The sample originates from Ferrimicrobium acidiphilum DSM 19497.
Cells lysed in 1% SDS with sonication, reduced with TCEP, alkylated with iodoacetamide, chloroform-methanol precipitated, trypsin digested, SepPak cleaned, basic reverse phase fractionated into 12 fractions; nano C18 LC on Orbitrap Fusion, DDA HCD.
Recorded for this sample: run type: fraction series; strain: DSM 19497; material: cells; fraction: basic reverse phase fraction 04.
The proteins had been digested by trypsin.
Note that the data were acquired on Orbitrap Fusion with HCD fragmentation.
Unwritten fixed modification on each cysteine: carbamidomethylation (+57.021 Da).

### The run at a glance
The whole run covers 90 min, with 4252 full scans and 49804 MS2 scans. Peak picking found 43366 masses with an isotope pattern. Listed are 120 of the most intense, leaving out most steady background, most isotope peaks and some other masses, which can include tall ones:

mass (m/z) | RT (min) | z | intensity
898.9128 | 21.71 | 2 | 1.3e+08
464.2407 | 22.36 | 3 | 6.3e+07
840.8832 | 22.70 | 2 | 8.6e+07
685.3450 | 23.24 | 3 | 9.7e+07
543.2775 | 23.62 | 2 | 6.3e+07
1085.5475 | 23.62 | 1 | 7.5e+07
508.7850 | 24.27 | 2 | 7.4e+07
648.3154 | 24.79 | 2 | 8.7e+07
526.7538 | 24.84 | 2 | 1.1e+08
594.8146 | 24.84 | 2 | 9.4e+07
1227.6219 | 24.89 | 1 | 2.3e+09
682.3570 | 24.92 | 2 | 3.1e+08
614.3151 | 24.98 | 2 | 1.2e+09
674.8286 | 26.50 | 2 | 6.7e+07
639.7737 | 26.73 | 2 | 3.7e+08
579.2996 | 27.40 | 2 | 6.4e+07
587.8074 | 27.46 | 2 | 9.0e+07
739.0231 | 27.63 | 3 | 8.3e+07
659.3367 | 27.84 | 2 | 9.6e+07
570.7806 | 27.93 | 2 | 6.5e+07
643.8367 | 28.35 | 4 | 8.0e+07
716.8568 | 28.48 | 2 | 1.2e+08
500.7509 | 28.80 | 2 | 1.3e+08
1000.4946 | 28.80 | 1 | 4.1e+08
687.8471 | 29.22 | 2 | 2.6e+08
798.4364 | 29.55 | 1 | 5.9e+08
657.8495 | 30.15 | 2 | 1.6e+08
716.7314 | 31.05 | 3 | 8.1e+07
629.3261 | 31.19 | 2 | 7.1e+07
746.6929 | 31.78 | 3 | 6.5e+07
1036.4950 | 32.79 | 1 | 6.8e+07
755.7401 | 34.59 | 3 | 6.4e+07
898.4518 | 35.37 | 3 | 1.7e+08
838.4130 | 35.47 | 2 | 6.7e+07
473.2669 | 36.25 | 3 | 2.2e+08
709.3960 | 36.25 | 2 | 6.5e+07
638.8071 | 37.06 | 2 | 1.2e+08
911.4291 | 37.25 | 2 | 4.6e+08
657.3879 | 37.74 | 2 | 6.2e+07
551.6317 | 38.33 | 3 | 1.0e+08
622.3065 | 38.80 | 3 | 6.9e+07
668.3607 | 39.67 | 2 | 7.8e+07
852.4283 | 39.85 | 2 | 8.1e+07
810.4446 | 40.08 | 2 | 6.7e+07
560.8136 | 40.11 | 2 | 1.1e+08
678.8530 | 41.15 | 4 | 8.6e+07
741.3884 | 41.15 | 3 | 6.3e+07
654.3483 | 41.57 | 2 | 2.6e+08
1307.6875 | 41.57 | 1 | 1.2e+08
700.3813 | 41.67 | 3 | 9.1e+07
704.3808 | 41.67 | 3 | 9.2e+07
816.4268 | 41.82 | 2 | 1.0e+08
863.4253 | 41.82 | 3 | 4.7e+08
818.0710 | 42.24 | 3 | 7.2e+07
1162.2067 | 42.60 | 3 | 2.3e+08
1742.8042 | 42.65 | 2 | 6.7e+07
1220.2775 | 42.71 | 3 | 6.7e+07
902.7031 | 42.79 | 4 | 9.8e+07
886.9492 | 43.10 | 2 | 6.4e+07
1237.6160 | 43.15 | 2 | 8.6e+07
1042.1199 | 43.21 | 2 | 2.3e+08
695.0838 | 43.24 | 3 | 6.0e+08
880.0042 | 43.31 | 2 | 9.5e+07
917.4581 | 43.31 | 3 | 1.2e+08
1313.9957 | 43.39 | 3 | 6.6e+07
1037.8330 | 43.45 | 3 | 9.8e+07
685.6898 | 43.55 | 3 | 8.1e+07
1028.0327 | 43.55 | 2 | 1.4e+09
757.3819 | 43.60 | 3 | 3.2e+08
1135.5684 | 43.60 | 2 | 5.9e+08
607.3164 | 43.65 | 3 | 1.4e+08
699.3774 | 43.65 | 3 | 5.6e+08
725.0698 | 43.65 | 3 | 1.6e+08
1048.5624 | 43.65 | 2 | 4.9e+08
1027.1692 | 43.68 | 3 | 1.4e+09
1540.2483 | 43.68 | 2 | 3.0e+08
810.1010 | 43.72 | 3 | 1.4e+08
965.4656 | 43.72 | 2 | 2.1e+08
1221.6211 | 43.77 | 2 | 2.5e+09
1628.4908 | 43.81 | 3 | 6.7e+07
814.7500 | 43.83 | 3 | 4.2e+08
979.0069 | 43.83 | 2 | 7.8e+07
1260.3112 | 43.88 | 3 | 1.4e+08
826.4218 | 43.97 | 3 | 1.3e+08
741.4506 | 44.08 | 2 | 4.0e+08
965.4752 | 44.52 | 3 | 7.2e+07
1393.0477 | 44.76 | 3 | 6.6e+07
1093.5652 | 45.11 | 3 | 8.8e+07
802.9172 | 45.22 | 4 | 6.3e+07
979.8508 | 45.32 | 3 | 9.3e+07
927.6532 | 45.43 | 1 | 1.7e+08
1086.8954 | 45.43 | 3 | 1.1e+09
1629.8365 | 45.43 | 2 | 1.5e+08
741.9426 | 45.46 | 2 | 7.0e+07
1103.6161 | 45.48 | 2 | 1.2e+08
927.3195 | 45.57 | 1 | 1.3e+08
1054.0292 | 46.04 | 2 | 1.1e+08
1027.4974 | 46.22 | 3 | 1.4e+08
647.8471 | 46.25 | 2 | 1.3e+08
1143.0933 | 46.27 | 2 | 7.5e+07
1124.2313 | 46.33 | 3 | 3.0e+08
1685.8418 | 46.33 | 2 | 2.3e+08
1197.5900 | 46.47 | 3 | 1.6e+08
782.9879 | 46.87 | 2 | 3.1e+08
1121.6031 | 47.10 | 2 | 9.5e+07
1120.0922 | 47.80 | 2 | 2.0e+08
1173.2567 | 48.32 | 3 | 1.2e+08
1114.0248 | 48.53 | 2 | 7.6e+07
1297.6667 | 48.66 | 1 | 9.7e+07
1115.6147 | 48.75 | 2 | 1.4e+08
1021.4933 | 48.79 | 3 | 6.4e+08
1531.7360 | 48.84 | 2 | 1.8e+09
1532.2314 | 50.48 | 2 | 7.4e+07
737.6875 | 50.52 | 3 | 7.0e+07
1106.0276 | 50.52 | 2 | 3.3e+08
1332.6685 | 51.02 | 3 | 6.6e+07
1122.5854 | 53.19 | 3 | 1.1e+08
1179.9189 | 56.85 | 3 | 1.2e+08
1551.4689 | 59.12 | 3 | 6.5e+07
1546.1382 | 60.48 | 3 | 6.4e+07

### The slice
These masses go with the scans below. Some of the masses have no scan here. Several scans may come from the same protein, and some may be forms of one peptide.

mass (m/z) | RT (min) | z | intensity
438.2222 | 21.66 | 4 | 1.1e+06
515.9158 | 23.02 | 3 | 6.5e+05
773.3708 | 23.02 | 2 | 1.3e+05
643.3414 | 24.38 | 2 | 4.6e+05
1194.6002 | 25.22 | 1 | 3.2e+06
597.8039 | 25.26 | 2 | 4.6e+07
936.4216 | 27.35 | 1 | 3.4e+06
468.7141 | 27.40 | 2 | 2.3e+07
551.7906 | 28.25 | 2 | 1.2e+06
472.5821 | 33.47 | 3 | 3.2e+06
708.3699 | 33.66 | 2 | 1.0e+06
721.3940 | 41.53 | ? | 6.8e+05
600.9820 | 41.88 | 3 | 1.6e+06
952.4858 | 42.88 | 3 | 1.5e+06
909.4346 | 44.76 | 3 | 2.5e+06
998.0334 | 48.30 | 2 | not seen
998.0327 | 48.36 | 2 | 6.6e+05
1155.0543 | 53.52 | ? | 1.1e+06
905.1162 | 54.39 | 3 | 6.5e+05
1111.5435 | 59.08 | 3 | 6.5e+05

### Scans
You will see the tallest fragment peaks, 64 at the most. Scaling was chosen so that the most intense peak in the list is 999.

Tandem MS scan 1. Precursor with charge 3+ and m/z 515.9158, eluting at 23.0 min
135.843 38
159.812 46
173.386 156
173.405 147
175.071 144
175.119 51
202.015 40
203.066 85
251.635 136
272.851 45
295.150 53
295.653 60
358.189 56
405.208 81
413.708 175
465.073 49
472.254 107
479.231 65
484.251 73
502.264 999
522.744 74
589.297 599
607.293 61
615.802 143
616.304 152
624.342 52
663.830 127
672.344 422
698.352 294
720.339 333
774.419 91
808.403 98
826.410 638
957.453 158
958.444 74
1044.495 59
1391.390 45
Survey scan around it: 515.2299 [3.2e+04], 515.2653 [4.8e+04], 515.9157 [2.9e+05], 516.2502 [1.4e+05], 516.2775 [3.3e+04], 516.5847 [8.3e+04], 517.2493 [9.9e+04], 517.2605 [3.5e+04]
Assignment: DSLRPEQMSPTER - very strong, 99%
Source protein: p-aminobenzoate N-oxygenase AurF (FEAC_14740, A0A0D8FUP8)
Explained peaks:
502.264 → y4
826.410 → b7
589.297 → y5
672.344 → y11^2
720.339 → y6
698.352 → b6
413.708 → b7^2
957.453 → b8
616.304 → y10^2 isotope
175.071 → a2
615.802 → y10^2
251.635 → y4^2
663.830 → y11-NH3^2
472.254 → b4
808.403 → b7-H2O
203.066 → b2
405.208 → y3
522.744 → b9^2
484.251 → y4-H2O
479.231 → b8^2
607.293 → y10-NH3^2
1044.495 → b9
295.150 → y5^2
175.119 → y1

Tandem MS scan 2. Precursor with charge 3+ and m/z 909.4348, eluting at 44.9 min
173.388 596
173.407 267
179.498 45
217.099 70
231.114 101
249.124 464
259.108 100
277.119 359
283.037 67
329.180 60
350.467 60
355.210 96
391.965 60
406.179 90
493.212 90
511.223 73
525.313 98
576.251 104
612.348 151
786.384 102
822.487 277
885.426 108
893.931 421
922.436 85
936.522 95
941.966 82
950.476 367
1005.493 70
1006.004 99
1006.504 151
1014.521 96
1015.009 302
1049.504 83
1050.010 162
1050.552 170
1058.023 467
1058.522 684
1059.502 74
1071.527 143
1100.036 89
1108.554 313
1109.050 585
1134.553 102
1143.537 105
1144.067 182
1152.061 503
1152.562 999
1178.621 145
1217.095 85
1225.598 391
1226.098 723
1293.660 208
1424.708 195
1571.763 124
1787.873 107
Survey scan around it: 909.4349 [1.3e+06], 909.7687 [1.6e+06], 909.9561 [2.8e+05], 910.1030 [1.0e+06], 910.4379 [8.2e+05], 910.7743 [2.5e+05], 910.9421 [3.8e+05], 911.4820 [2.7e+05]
Assignment: EFFSTSQLSQFMDQNNPLSGLAHK - very strong, 99%
Source protein: DNA-directed RNA polymerase subunit beta (rpoB, A0A0D8FWV3)
Explained peaks:
1152.562 → y21^2 isotope
1226.098 → y22^2 isotope
1058.522 → y19^2 isotope
1109.050 → y20^2 isotope
1152.061 → y21^2
1058.023 → y19^2
249.124 → a2
893.931 → y16^2
1225.598 → y22^2
950.476 → y17^2
277.119 → b2
1108.554 → y20^2
822.487 → y8
1293.660 → y12
1424.708 → y13
1050.010 → y19-NH3^2 isotope
1006.504 → y18-NH3^2 isotope
612.348 → y6
1178.621 → y11
1571.763 → y14
885.426 → y16-NH3^2
1143.537 → y21-NH3^2
786.384 → y14^2
259.108 → b2-H2O
1006.004 → y18-NH3^2
525.313 → y5
1014.521 → y18^2
355.210 → y3
936.522 → y9
493.212 → b4-H2O
406.179 → b3-H2O
1100.036 → y20-NH3^2
1217.095 → y22-NH3^2
922.436 → b8-H2O
1049.504 → y19-NH3^2
941.966 → y17-NH3^2
511.223 → b4
1005.493 → y18-H2O^2

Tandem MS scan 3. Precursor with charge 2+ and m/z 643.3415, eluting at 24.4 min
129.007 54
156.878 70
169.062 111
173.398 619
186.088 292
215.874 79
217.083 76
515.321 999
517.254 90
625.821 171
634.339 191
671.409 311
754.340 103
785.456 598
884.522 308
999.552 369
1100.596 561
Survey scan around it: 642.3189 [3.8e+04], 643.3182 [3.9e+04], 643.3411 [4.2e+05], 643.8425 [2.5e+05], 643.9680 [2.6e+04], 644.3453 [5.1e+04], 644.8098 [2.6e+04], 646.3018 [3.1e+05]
Assignment: GQTDVNGVPLGTK - very strong, 99%
Source protein: DNA-directed RNA polymerase subunit beta (rpoB, A0A0D8FWV3)
Explained peaks:
515.321 → y5
785.456 → y8
1100.596 → y11
999.552 → y10
671.409 → y7
884.522 → y9
186.088 → b2
634.339 → p-H2O^2
169.062 → b2-NH3
754.340 → b8-NH3
217.083 → internal TD

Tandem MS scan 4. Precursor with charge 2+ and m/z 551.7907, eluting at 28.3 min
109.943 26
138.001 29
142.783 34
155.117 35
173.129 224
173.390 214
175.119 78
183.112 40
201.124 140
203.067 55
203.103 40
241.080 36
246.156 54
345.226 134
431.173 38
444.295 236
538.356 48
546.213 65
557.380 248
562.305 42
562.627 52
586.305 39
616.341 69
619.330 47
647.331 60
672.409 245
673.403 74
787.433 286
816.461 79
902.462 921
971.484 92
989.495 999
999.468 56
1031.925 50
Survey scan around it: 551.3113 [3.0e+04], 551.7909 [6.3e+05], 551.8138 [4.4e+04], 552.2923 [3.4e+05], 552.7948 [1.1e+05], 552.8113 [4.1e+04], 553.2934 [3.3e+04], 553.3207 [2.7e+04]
Assignment: LSDDDLVVAR - very strong, 99%
Source protein: HTH-type transcriptional regulator McbR (mcbR2, A0A0D8FVQ8)
Explained peaks:
989.495 → y9
902.462 → y8
787.433 → y7
557.380 → y5
672.409 → y6
444.295 → y4
173.129 → a2
201.124 → b2
345.226 → y3
971.484 → y9-H2O
175.119 → y1
546.213 → b5
203.067 → internal SD
246.156 → y2
183.112 → b2-H2O
431.173 → b4

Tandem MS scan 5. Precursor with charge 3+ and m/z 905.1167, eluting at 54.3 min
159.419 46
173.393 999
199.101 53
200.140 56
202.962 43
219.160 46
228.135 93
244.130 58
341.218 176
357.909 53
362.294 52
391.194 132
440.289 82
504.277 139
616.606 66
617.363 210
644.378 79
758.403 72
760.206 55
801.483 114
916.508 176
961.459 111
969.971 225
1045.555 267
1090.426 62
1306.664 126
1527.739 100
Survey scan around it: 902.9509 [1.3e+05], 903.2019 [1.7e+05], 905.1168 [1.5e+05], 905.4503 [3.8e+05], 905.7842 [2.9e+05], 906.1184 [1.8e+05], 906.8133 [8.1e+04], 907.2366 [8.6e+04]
Assignment: NLLVGFMPWEGYNFEDAIIISER - very strong, 99%
Source protein: DNA-directed RNA polymerase subunit beta (rpoB, A0A0D8FWV3)
Explained peaks:
1045.555 → y9
969.971 → y16^2
617.363 → y5
341.218 → b3
916.508 → y8
504.277 → y4
391.194 → y3
1306.664 → y11
801.483 → y7
961.459 → y16-NH3^2
228.135 → b2
440.289 → b4
644.378 → b6
244.130 → y4-NH3^2
200.140 → a2

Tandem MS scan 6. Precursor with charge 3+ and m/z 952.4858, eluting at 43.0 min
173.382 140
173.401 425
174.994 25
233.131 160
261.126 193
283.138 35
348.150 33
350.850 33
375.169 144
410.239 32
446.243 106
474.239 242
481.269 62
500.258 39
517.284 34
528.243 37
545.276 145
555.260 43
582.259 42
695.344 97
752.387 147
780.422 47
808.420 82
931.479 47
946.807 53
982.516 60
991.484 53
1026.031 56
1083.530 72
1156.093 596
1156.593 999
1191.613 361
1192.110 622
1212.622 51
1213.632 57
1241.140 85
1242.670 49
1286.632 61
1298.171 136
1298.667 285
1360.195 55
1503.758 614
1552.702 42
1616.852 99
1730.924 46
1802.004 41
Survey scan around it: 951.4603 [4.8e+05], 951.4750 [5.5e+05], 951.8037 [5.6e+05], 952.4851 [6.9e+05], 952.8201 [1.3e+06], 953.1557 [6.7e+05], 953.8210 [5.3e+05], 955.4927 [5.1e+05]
Assignment: M[Oxidation]LNVAPYSYALLPGHGTFLDNYALAK - strong, 90%
Source protein: Uncharacterized protein (FEAC_05160, A0A0D8FYS2)
Explained peaks:
1156.593 → y21^2 isotope
1192.110 → y22^2 isotope
1503.758 → y14
1156.093 → y21^2
1191.613 → y22^2
1298.667 → y24^2 isotope
474.239 → b4
261.126 → b2
233.131 → a2
752.387 → y14^2
545.276 → b5
375.169 → b3
1298.171 → y24^2
446.243 → a4
1616.852 → y15
695.344 → y13-NH3^2
1241.140 → y23^2
982.516 → y18^2
1213.632 → y11 isotope
1026.031 → y19^2
946.807 → p-NH3^3
991.484 → b9-CH4SO
1212.622 → y11
582.259 → internal PYSYA
528.243 → b5-NH3
517.284 → a5
410.239 → b4-CH4SO

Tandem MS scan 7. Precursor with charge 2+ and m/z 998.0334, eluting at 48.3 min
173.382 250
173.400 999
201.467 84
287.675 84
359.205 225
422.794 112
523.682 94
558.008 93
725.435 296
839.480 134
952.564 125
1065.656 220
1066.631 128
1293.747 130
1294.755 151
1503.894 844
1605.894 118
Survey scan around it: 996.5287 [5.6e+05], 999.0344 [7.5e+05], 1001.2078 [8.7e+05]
Assignment: M[Oxidation]ADGTPLDIILNPLGVPSR - strong, 90%
Source protein: DNA-directed RNA polymerase subunit beta (rpoB, A0A0D8FWV3)
Explained peaks:
1503.894 → y14
725.435 → y7
359.205 → y3
1065.656 → y10
1294.755 → y12 isotope
839.480 → y8
1293.747 → y12
952.564 → y9

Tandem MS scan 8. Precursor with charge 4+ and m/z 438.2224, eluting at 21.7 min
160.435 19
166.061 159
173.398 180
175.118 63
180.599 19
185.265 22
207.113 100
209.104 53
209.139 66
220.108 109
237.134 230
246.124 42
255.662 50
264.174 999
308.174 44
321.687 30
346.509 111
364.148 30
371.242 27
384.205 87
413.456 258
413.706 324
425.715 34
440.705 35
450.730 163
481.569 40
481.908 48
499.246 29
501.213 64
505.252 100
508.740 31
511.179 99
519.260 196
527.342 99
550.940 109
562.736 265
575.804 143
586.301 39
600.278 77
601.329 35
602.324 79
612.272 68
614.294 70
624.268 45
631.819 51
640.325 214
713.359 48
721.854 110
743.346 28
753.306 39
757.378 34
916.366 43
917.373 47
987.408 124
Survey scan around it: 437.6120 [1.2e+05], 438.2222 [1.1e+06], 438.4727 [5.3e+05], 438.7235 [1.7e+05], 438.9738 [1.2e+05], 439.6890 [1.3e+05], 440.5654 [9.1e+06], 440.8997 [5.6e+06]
Assignment: VHAYEIHEEDPVRR - very strong, 99%
Source protein: p-aminobenzoate N-oxygenase AurF (FEAC_14740, A0A0D8FUP8)
Explained peaks:
264.174 → y4^2
413.706 → y13^4 isotope
413.456 → y13^4
237.134 → b2
640.325 → y10^2
519.260 → y8^2
450.730 → y7^2
575.804 → y9^2
346.509 → y8^3
721.854 → y11^2
550.940 → y13^3
505.252 → y12^3
511.179 → internal HEED
527.342 → y4
384.205 → y9^3
600.278 → b5
612.272 → b10^2
209.139 → a2
501.213 → internal HAYE
175.118 → y1
209.104 → internal HA
631.819 → y10-NH3^2
255.662 → y4-NH3^2
481.908 → y11^3 isotope
713.359 → b6
308.174 → b3
481.569 → y11^3
425.715 → b7^2
757.378 → y12^2
364.148 → internal AYE
321.687 → y5^2

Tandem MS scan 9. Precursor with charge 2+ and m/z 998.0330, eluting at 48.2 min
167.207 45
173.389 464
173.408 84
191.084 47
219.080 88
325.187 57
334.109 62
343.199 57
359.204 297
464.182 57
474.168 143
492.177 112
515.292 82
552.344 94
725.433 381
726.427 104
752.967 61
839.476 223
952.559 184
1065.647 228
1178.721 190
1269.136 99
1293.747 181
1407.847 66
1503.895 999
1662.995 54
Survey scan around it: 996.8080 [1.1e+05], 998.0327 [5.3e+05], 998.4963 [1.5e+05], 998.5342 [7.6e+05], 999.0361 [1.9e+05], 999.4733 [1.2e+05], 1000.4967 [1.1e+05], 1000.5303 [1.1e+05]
The same precursor as scan 7 and at about the same time. Recurring here: scan 7's y3, y7, y8, y9, y10, y12 and y14.
Assignment: M[Oxidation]ADGTPLDIILNPLGVPSR - very strong, 99%
Source protein: DNA-directed RNA polymerase subunit beta (rpoB, A0A0D8FWV3)
Explained peaks:
1503.895 → y14
725.433 → y7
359.204 → y3
1065.647 → y10
839.476 → y8
1178.721 → y11
952.559 → y9
1293.747 → y12
474.168 → b5-H2O
492.177 → b5
552.344 → internal PLDII
219.080 → b2
515.292 → y5
334.109 → b3
464.182 → a5
325.187 → internal LNP
191.084 → a2

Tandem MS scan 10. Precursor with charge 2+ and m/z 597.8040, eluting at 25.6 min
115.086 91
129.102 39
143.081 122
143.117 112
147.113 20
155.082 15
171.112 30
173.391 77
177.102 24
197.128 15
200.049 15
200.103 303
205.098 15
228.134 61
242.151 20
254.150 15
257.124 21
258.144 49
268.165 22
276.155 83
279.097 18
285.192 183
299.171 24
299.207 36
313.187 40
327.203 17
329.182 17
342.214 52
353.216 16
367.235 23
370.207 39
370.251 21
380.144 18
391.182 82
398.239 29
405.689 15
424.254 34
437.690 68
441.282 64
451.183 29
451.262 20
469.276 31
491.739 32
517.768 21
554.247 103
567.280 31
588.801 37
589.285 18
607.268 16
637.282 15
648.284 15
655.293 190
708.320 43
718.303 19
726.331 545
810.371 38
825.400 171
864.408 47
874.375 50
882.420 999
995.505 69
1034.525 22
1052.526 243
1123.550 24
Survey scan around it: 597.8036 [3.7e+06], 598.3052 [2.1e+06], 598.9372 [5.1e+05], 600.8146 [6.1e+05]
Assignment: AAGLGVATYDEK - very strong, 99%
Source protein: p-aminobenzoate N-oxygenase AurF (FEAC_14740, A0A0D8FUP8)
Explained peaks:
882.420 → y8
726.331 → y6
200.103 → b3
1052.526 → y10
655.293 → y5
285.192 → a4
825.400 → y7
143.081 → b2
143.117 → internal GL-CO
554.247 → y4
115.086 → a2
276.155 → y2
391.182 → y3
995.505 → y9
441.282 → a6
228.134 → internal GLG
342.214 → a5
258.144 → y2-H2O
864.408 → y8-H2O
708.320 → y6-H2O
313.187 → b4
370.207 → b5
129.102 → y1-H2O
588.801 → p-H2O^2
469.276 → b6
171.112 → internal GL
451.183 → internal ATYD
299.171 → internal AGLG
147.113 → y1
451.262 → b6-H2O
242.151 → internal AGL
279.097 → internal YD
380.144 → internal TYD
589.285 → p-NH3^2
329.182 → internal GVAT
327.203 → internal GLGV
637.282 → y5-H2O

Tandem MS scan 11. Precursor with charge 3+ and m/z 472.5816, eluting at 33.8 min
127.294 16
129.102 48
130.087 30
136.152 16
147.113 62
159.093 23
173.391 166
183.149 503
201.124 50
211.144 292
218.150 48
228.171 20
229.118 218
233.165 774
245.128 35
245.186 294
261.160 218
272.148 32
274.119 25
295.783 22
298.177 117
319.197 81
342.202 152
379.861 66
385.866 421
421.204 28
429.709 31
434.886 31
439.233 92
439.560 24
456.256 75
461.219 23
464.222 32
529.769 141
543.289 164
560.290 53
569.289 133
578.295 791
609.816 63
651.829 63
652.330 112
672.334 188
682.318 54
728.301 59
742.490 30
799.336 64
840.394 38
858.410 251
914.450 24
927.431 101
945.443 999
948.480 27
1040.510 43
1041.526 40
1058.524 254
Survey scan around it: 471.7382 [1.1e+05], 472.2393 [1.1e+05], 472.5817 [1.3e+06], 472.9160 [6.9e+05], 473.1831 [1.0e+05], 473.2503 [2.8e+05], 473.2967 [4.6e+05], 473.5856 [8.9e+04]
Assignment: IFPLSWESHTAK - very strong, 99%
Source protein: p-aminobenzoate N-oxygenase AurF (FEAC_14740, A0A0D8FUP8)
Explained peaks:
945.443 → y8
578.295 → y10^2
233.165 → a2
183.149 → internal PL-CO
385.866 → y10^3
211.144 → internal PL
1058.524 → y9
858.410 → y7
261.160 → b2
672.334 → y6
543.289 → y5
529.769 → y9^2
569.289 → y10-H2O^2
298.177 → internal PLS
927.431 → y8-H2O
439.233 → y4-NH3
319.197 → y3
456.256 → y4
651.829 → y11^2
147.113 → y1
201.124 → y2-NH3
218.150 → y2
129.102 → y1-H2O
1040.510 → y9-H2O
840.394 → y7-H2O
245.128 → internal FP
464.222 → y8-H2O^2
272.148 → y5^2
434.886 → y11^3
429.709 → y7^2
130.087 → y1-NH3
274.119 → internal SW
159.093 → W immonium

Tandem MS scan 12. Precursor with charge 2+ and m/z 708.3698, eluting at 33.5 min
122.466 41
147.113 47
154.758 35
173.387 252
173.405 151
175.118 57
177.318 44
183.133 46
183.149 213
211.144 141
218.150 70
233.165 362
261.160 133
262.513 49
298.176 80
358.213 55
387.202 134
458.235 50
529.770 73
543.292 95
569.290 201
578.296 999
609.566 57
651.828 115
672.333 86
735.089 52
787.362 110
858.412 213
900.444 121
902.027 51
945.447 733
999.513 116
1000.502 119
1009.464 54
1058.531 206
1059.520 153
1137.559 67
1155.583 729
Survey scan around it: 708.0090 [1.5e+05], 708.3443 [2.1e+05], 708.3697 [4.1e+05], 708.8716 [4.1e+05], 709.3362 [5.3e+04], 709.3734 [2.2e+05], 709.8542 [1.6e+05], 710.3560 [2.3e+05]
Same neutral mass as scan 11, in a different charge state and at about the same time. Shared peaks include that scan's y5, y6, y7, y8, y9, y9^2, y10^2 and y11^2.
Assignment: IFPLSWESHTAK - very strong, 99%
Source protein: p-aminobenzoate N-oxygenase AurF (FEAC_14740, A0A0D8FUP8)
Explained peaks:
578.296 → y10^2
945.447 → y8
1155.583 → y10
233.165 → a2
858.412 → y7
183.149 → internal PL-CO
1058.531 → y9
569.290 → y10-H2O^2
211.144 → internal PL
387.202 → internal LSW
261.160 → b2
651.828 → y11^2
543.292 → y5
672.333 → y6
298.176 → internal PLS
529.770 → y9^2
218.150 → y2
1137.559 → y10-H2O
358.213 → b3
147.113 → y1

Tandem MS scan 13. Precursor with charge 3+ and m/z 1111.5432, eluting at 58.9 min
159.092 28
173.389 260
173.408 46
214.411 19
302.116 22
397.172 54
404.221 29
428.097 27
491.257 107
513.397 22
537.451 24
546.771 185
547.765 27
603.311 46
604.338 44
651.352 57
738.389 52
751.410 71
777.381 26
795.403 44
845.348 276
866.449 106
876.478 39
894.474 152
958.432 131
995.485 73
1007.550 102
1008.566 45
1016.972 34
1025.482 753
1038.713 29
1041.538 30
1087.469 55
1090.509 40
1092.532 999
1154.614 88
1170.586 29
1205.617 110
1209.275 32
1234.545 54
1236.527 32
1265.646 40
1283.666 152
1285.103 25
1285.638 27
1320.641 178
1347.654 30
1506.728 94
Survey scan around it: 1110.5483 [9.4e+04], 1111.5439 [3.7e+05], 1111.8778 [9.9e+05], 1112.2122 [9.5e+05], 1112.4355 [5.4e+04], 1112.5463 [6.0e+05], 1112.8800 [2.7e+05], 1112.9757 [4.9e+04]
Assignment: AGYVFLSGVLFEPPSDFWDLPEDFISTQR - very strong, 99%
Source protein: p-aminobenzoate N-oxygenase AurF (FEAC_14740, A0A0D8FUP8)
Explained peaks:
1092.532 → y9
1025.482 → y17^2
546.771 → y9^2
1320.641 → y11
1283.666 → b12
894.474 → b9
1205.617 → y10
491.257 → y4
866.449 → y7
1007.550 → b10
1506.728 → y12
1154.614 → b11
995.485 → y8
751.410 → y6
651.352 → b6
397.172 → internal PPSD
738.389 → b7
603.311 → y10^2
795.403 → b8
604.338 → y5
1265.646 → b12-H2O
1016.972 → y17-NH3^2
404.221 → y3
159.092 → W immonium
777.381 → b8-H2O
302.116 → internal WD

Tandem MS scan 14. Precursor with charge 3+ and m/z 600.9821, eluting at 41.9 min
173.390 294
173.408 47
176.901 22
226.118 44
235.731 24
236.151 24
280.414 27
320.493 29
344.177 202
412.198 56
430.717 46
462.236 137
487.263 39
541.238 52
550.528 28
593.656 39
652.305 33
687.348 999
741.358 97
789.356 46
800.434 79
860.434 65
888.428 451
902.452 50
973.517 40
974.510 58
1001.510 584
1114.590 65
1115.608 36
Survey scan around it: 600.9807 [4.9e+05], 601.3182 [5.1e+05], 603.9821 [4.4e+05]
Assignment: LVQ[Deamidated]HFDFLIPQWEK - moderate, 80%
Source protein: DNA-directed RNA polymerase subunit beta (rpoB, A0A0D8FWV3), if the peptide is right
Explained peaks:
687.348 → y5
1001.510 → b8
888.428 → b7
344.177 → y5^2
462.236 → y3
741.358 → b6
800.434 → y6
860.434 → a7
1114.590 → b9
412.198 → internal PQW
541.238 → internal PQWE
226.118 → internal PQ
973.517 → a8

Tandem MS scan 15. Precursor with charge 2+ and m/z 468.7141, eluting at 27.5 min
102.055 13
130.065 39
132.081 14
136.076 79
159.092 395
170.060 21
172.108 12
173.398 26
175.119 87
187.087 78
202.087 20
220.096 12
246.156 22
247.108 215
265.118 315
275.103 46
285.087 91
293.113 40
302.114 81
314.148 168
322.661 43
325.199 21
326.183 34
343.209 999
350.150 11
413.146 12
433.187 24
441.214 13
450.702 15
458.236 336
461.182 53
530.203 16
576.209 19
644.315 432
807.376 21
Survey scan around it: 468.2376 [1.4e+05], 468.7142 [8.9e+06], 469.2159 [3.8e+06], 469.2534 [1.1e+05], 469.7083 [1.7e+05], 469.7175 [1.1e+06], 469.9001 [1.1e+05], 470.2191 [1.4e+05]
Assignment: EYWDPAR - very strong, 99%
Source protein: p-aminobenzoate N-oxygenase AurF (FEAC_14740, A0A0D8FUP8)
Explained peaks:
343.209 → y3
644.315 → y5
159.092 → W immonium
458.236 → y4
265.118 → a2
314.148 → y5-NH3^2
175.119 → y1
302.114 → internal WD
136.076 → Y immonium
461.182 → b3-H2O
275.103 → b2-H2O
322.661 → y5^2
293.113 → b2
326.183 → y3-NH3
246.156 → y2
325.199 → y3-H2O
807.376 → y6
576.209 → b4-H2O
102.055 → a1
441.214 → y4-NH3
350.150 → internal YW

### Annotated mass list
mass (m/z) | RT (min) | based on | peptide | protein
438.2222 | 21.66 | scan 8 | VHAYEIHEEDPVRR | p-aminobenzoate N-oxygenase AurF (A0A0D8FUP8)
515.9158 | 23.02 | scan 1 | DSLRPEQMSPTER | p-aminobenzoate N-oxygenase AurF (A0A0D8FUP8)
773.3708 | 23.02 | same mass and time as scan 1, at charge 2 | DSLRPEQMSPTER | p-aminobenzoate N-oxygenase AurF (A0A0D8FUP8)
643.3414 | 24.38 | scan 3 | GQTDVNGVPLGTK | rpoB
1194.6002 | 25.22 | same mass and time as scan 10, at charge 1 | AAGLGVATYDEK | p-aminobenzoate N-oxygenase AurF (A0A0D8FUP8)
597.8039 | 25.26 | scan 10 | AAGLGVATYDEK | p-aminobenzoate N-oxygenase AurF (A0A0D8FUP8)
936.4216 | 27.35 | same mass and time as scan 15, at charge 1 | EYWDPAR | p-aminobenzoate N-oxygenase AurF (A0A0D8FUP8)
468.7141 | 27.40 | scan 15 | EYWDPAR | p-aminobenzoate N-oxygenase AurF (A0A0D8FUP8)
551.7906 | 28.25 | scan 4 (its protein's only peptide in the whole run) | LSDDDLVVAR | mcbR2 (rests on one peptide)
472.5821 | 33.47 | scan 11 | IFPLSWESHTAK | p-aminobenzoate N-oxygenase AurF (A0A0D8FUP8)
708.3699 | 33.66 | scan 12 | IFPLSWESHTAK | p-aminobenzoate N-oxygenase AurF (A0A0D8FUP8)
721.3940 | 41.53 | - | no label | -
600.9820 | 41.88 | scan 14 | LVQ[Deamidated]HFDFLIPQWEK (uncertain) | rpoB, if the peptide is right
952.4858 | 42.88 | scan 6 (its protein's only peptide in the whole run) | M[Oxidation]LNVAPYSYALLPGHGTFLDNYALAK | Uncharacterized protein (A0A0D8FYS2) (rests on one peptide)
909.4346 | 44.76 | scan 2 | EFFSTSQLSQFMDQNNPLSGLAHK | rpoB
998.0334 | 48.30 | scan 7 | M[Oxidation]ADGTPLDIILNPLGVPSR | rpoB
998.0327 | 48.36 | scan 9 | M[Oxidation]ADGTPLDIILNPLGVPSR | rpoB
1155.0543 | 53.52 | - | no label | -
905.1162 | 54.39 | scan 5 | NLLVGFMPWEGYNFEDAIIISER | rpoB
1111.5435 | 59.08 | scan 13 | AGYVFLSGVLFEPPSDFWDLPEDFISTQR | p-aminobenzoate N-oxygenase AurF (A0A0D8FUP8)

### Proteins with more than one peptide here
- Scans 1, 8, 10, 11, 12, 13 and 15: 6 peptides of p-aminobenzoate N-oxygenase AurF (FEAC_14740, A0A0D8FUP8). These scans cover residues 23-34, 45-51, 55-67, 93-106, 247-275 and 283-294 of its 341 residues.
- Scans 2, 3, 5, 7 and 9: 4 peptides of DNA-directed RNA polymerase subunit beta (rpoB, A0A0D8FWV3). These scans cover residues 394-417, 647-659, 709-731 and 898-916 of its 1183 residues. Scan 14 may belong here too.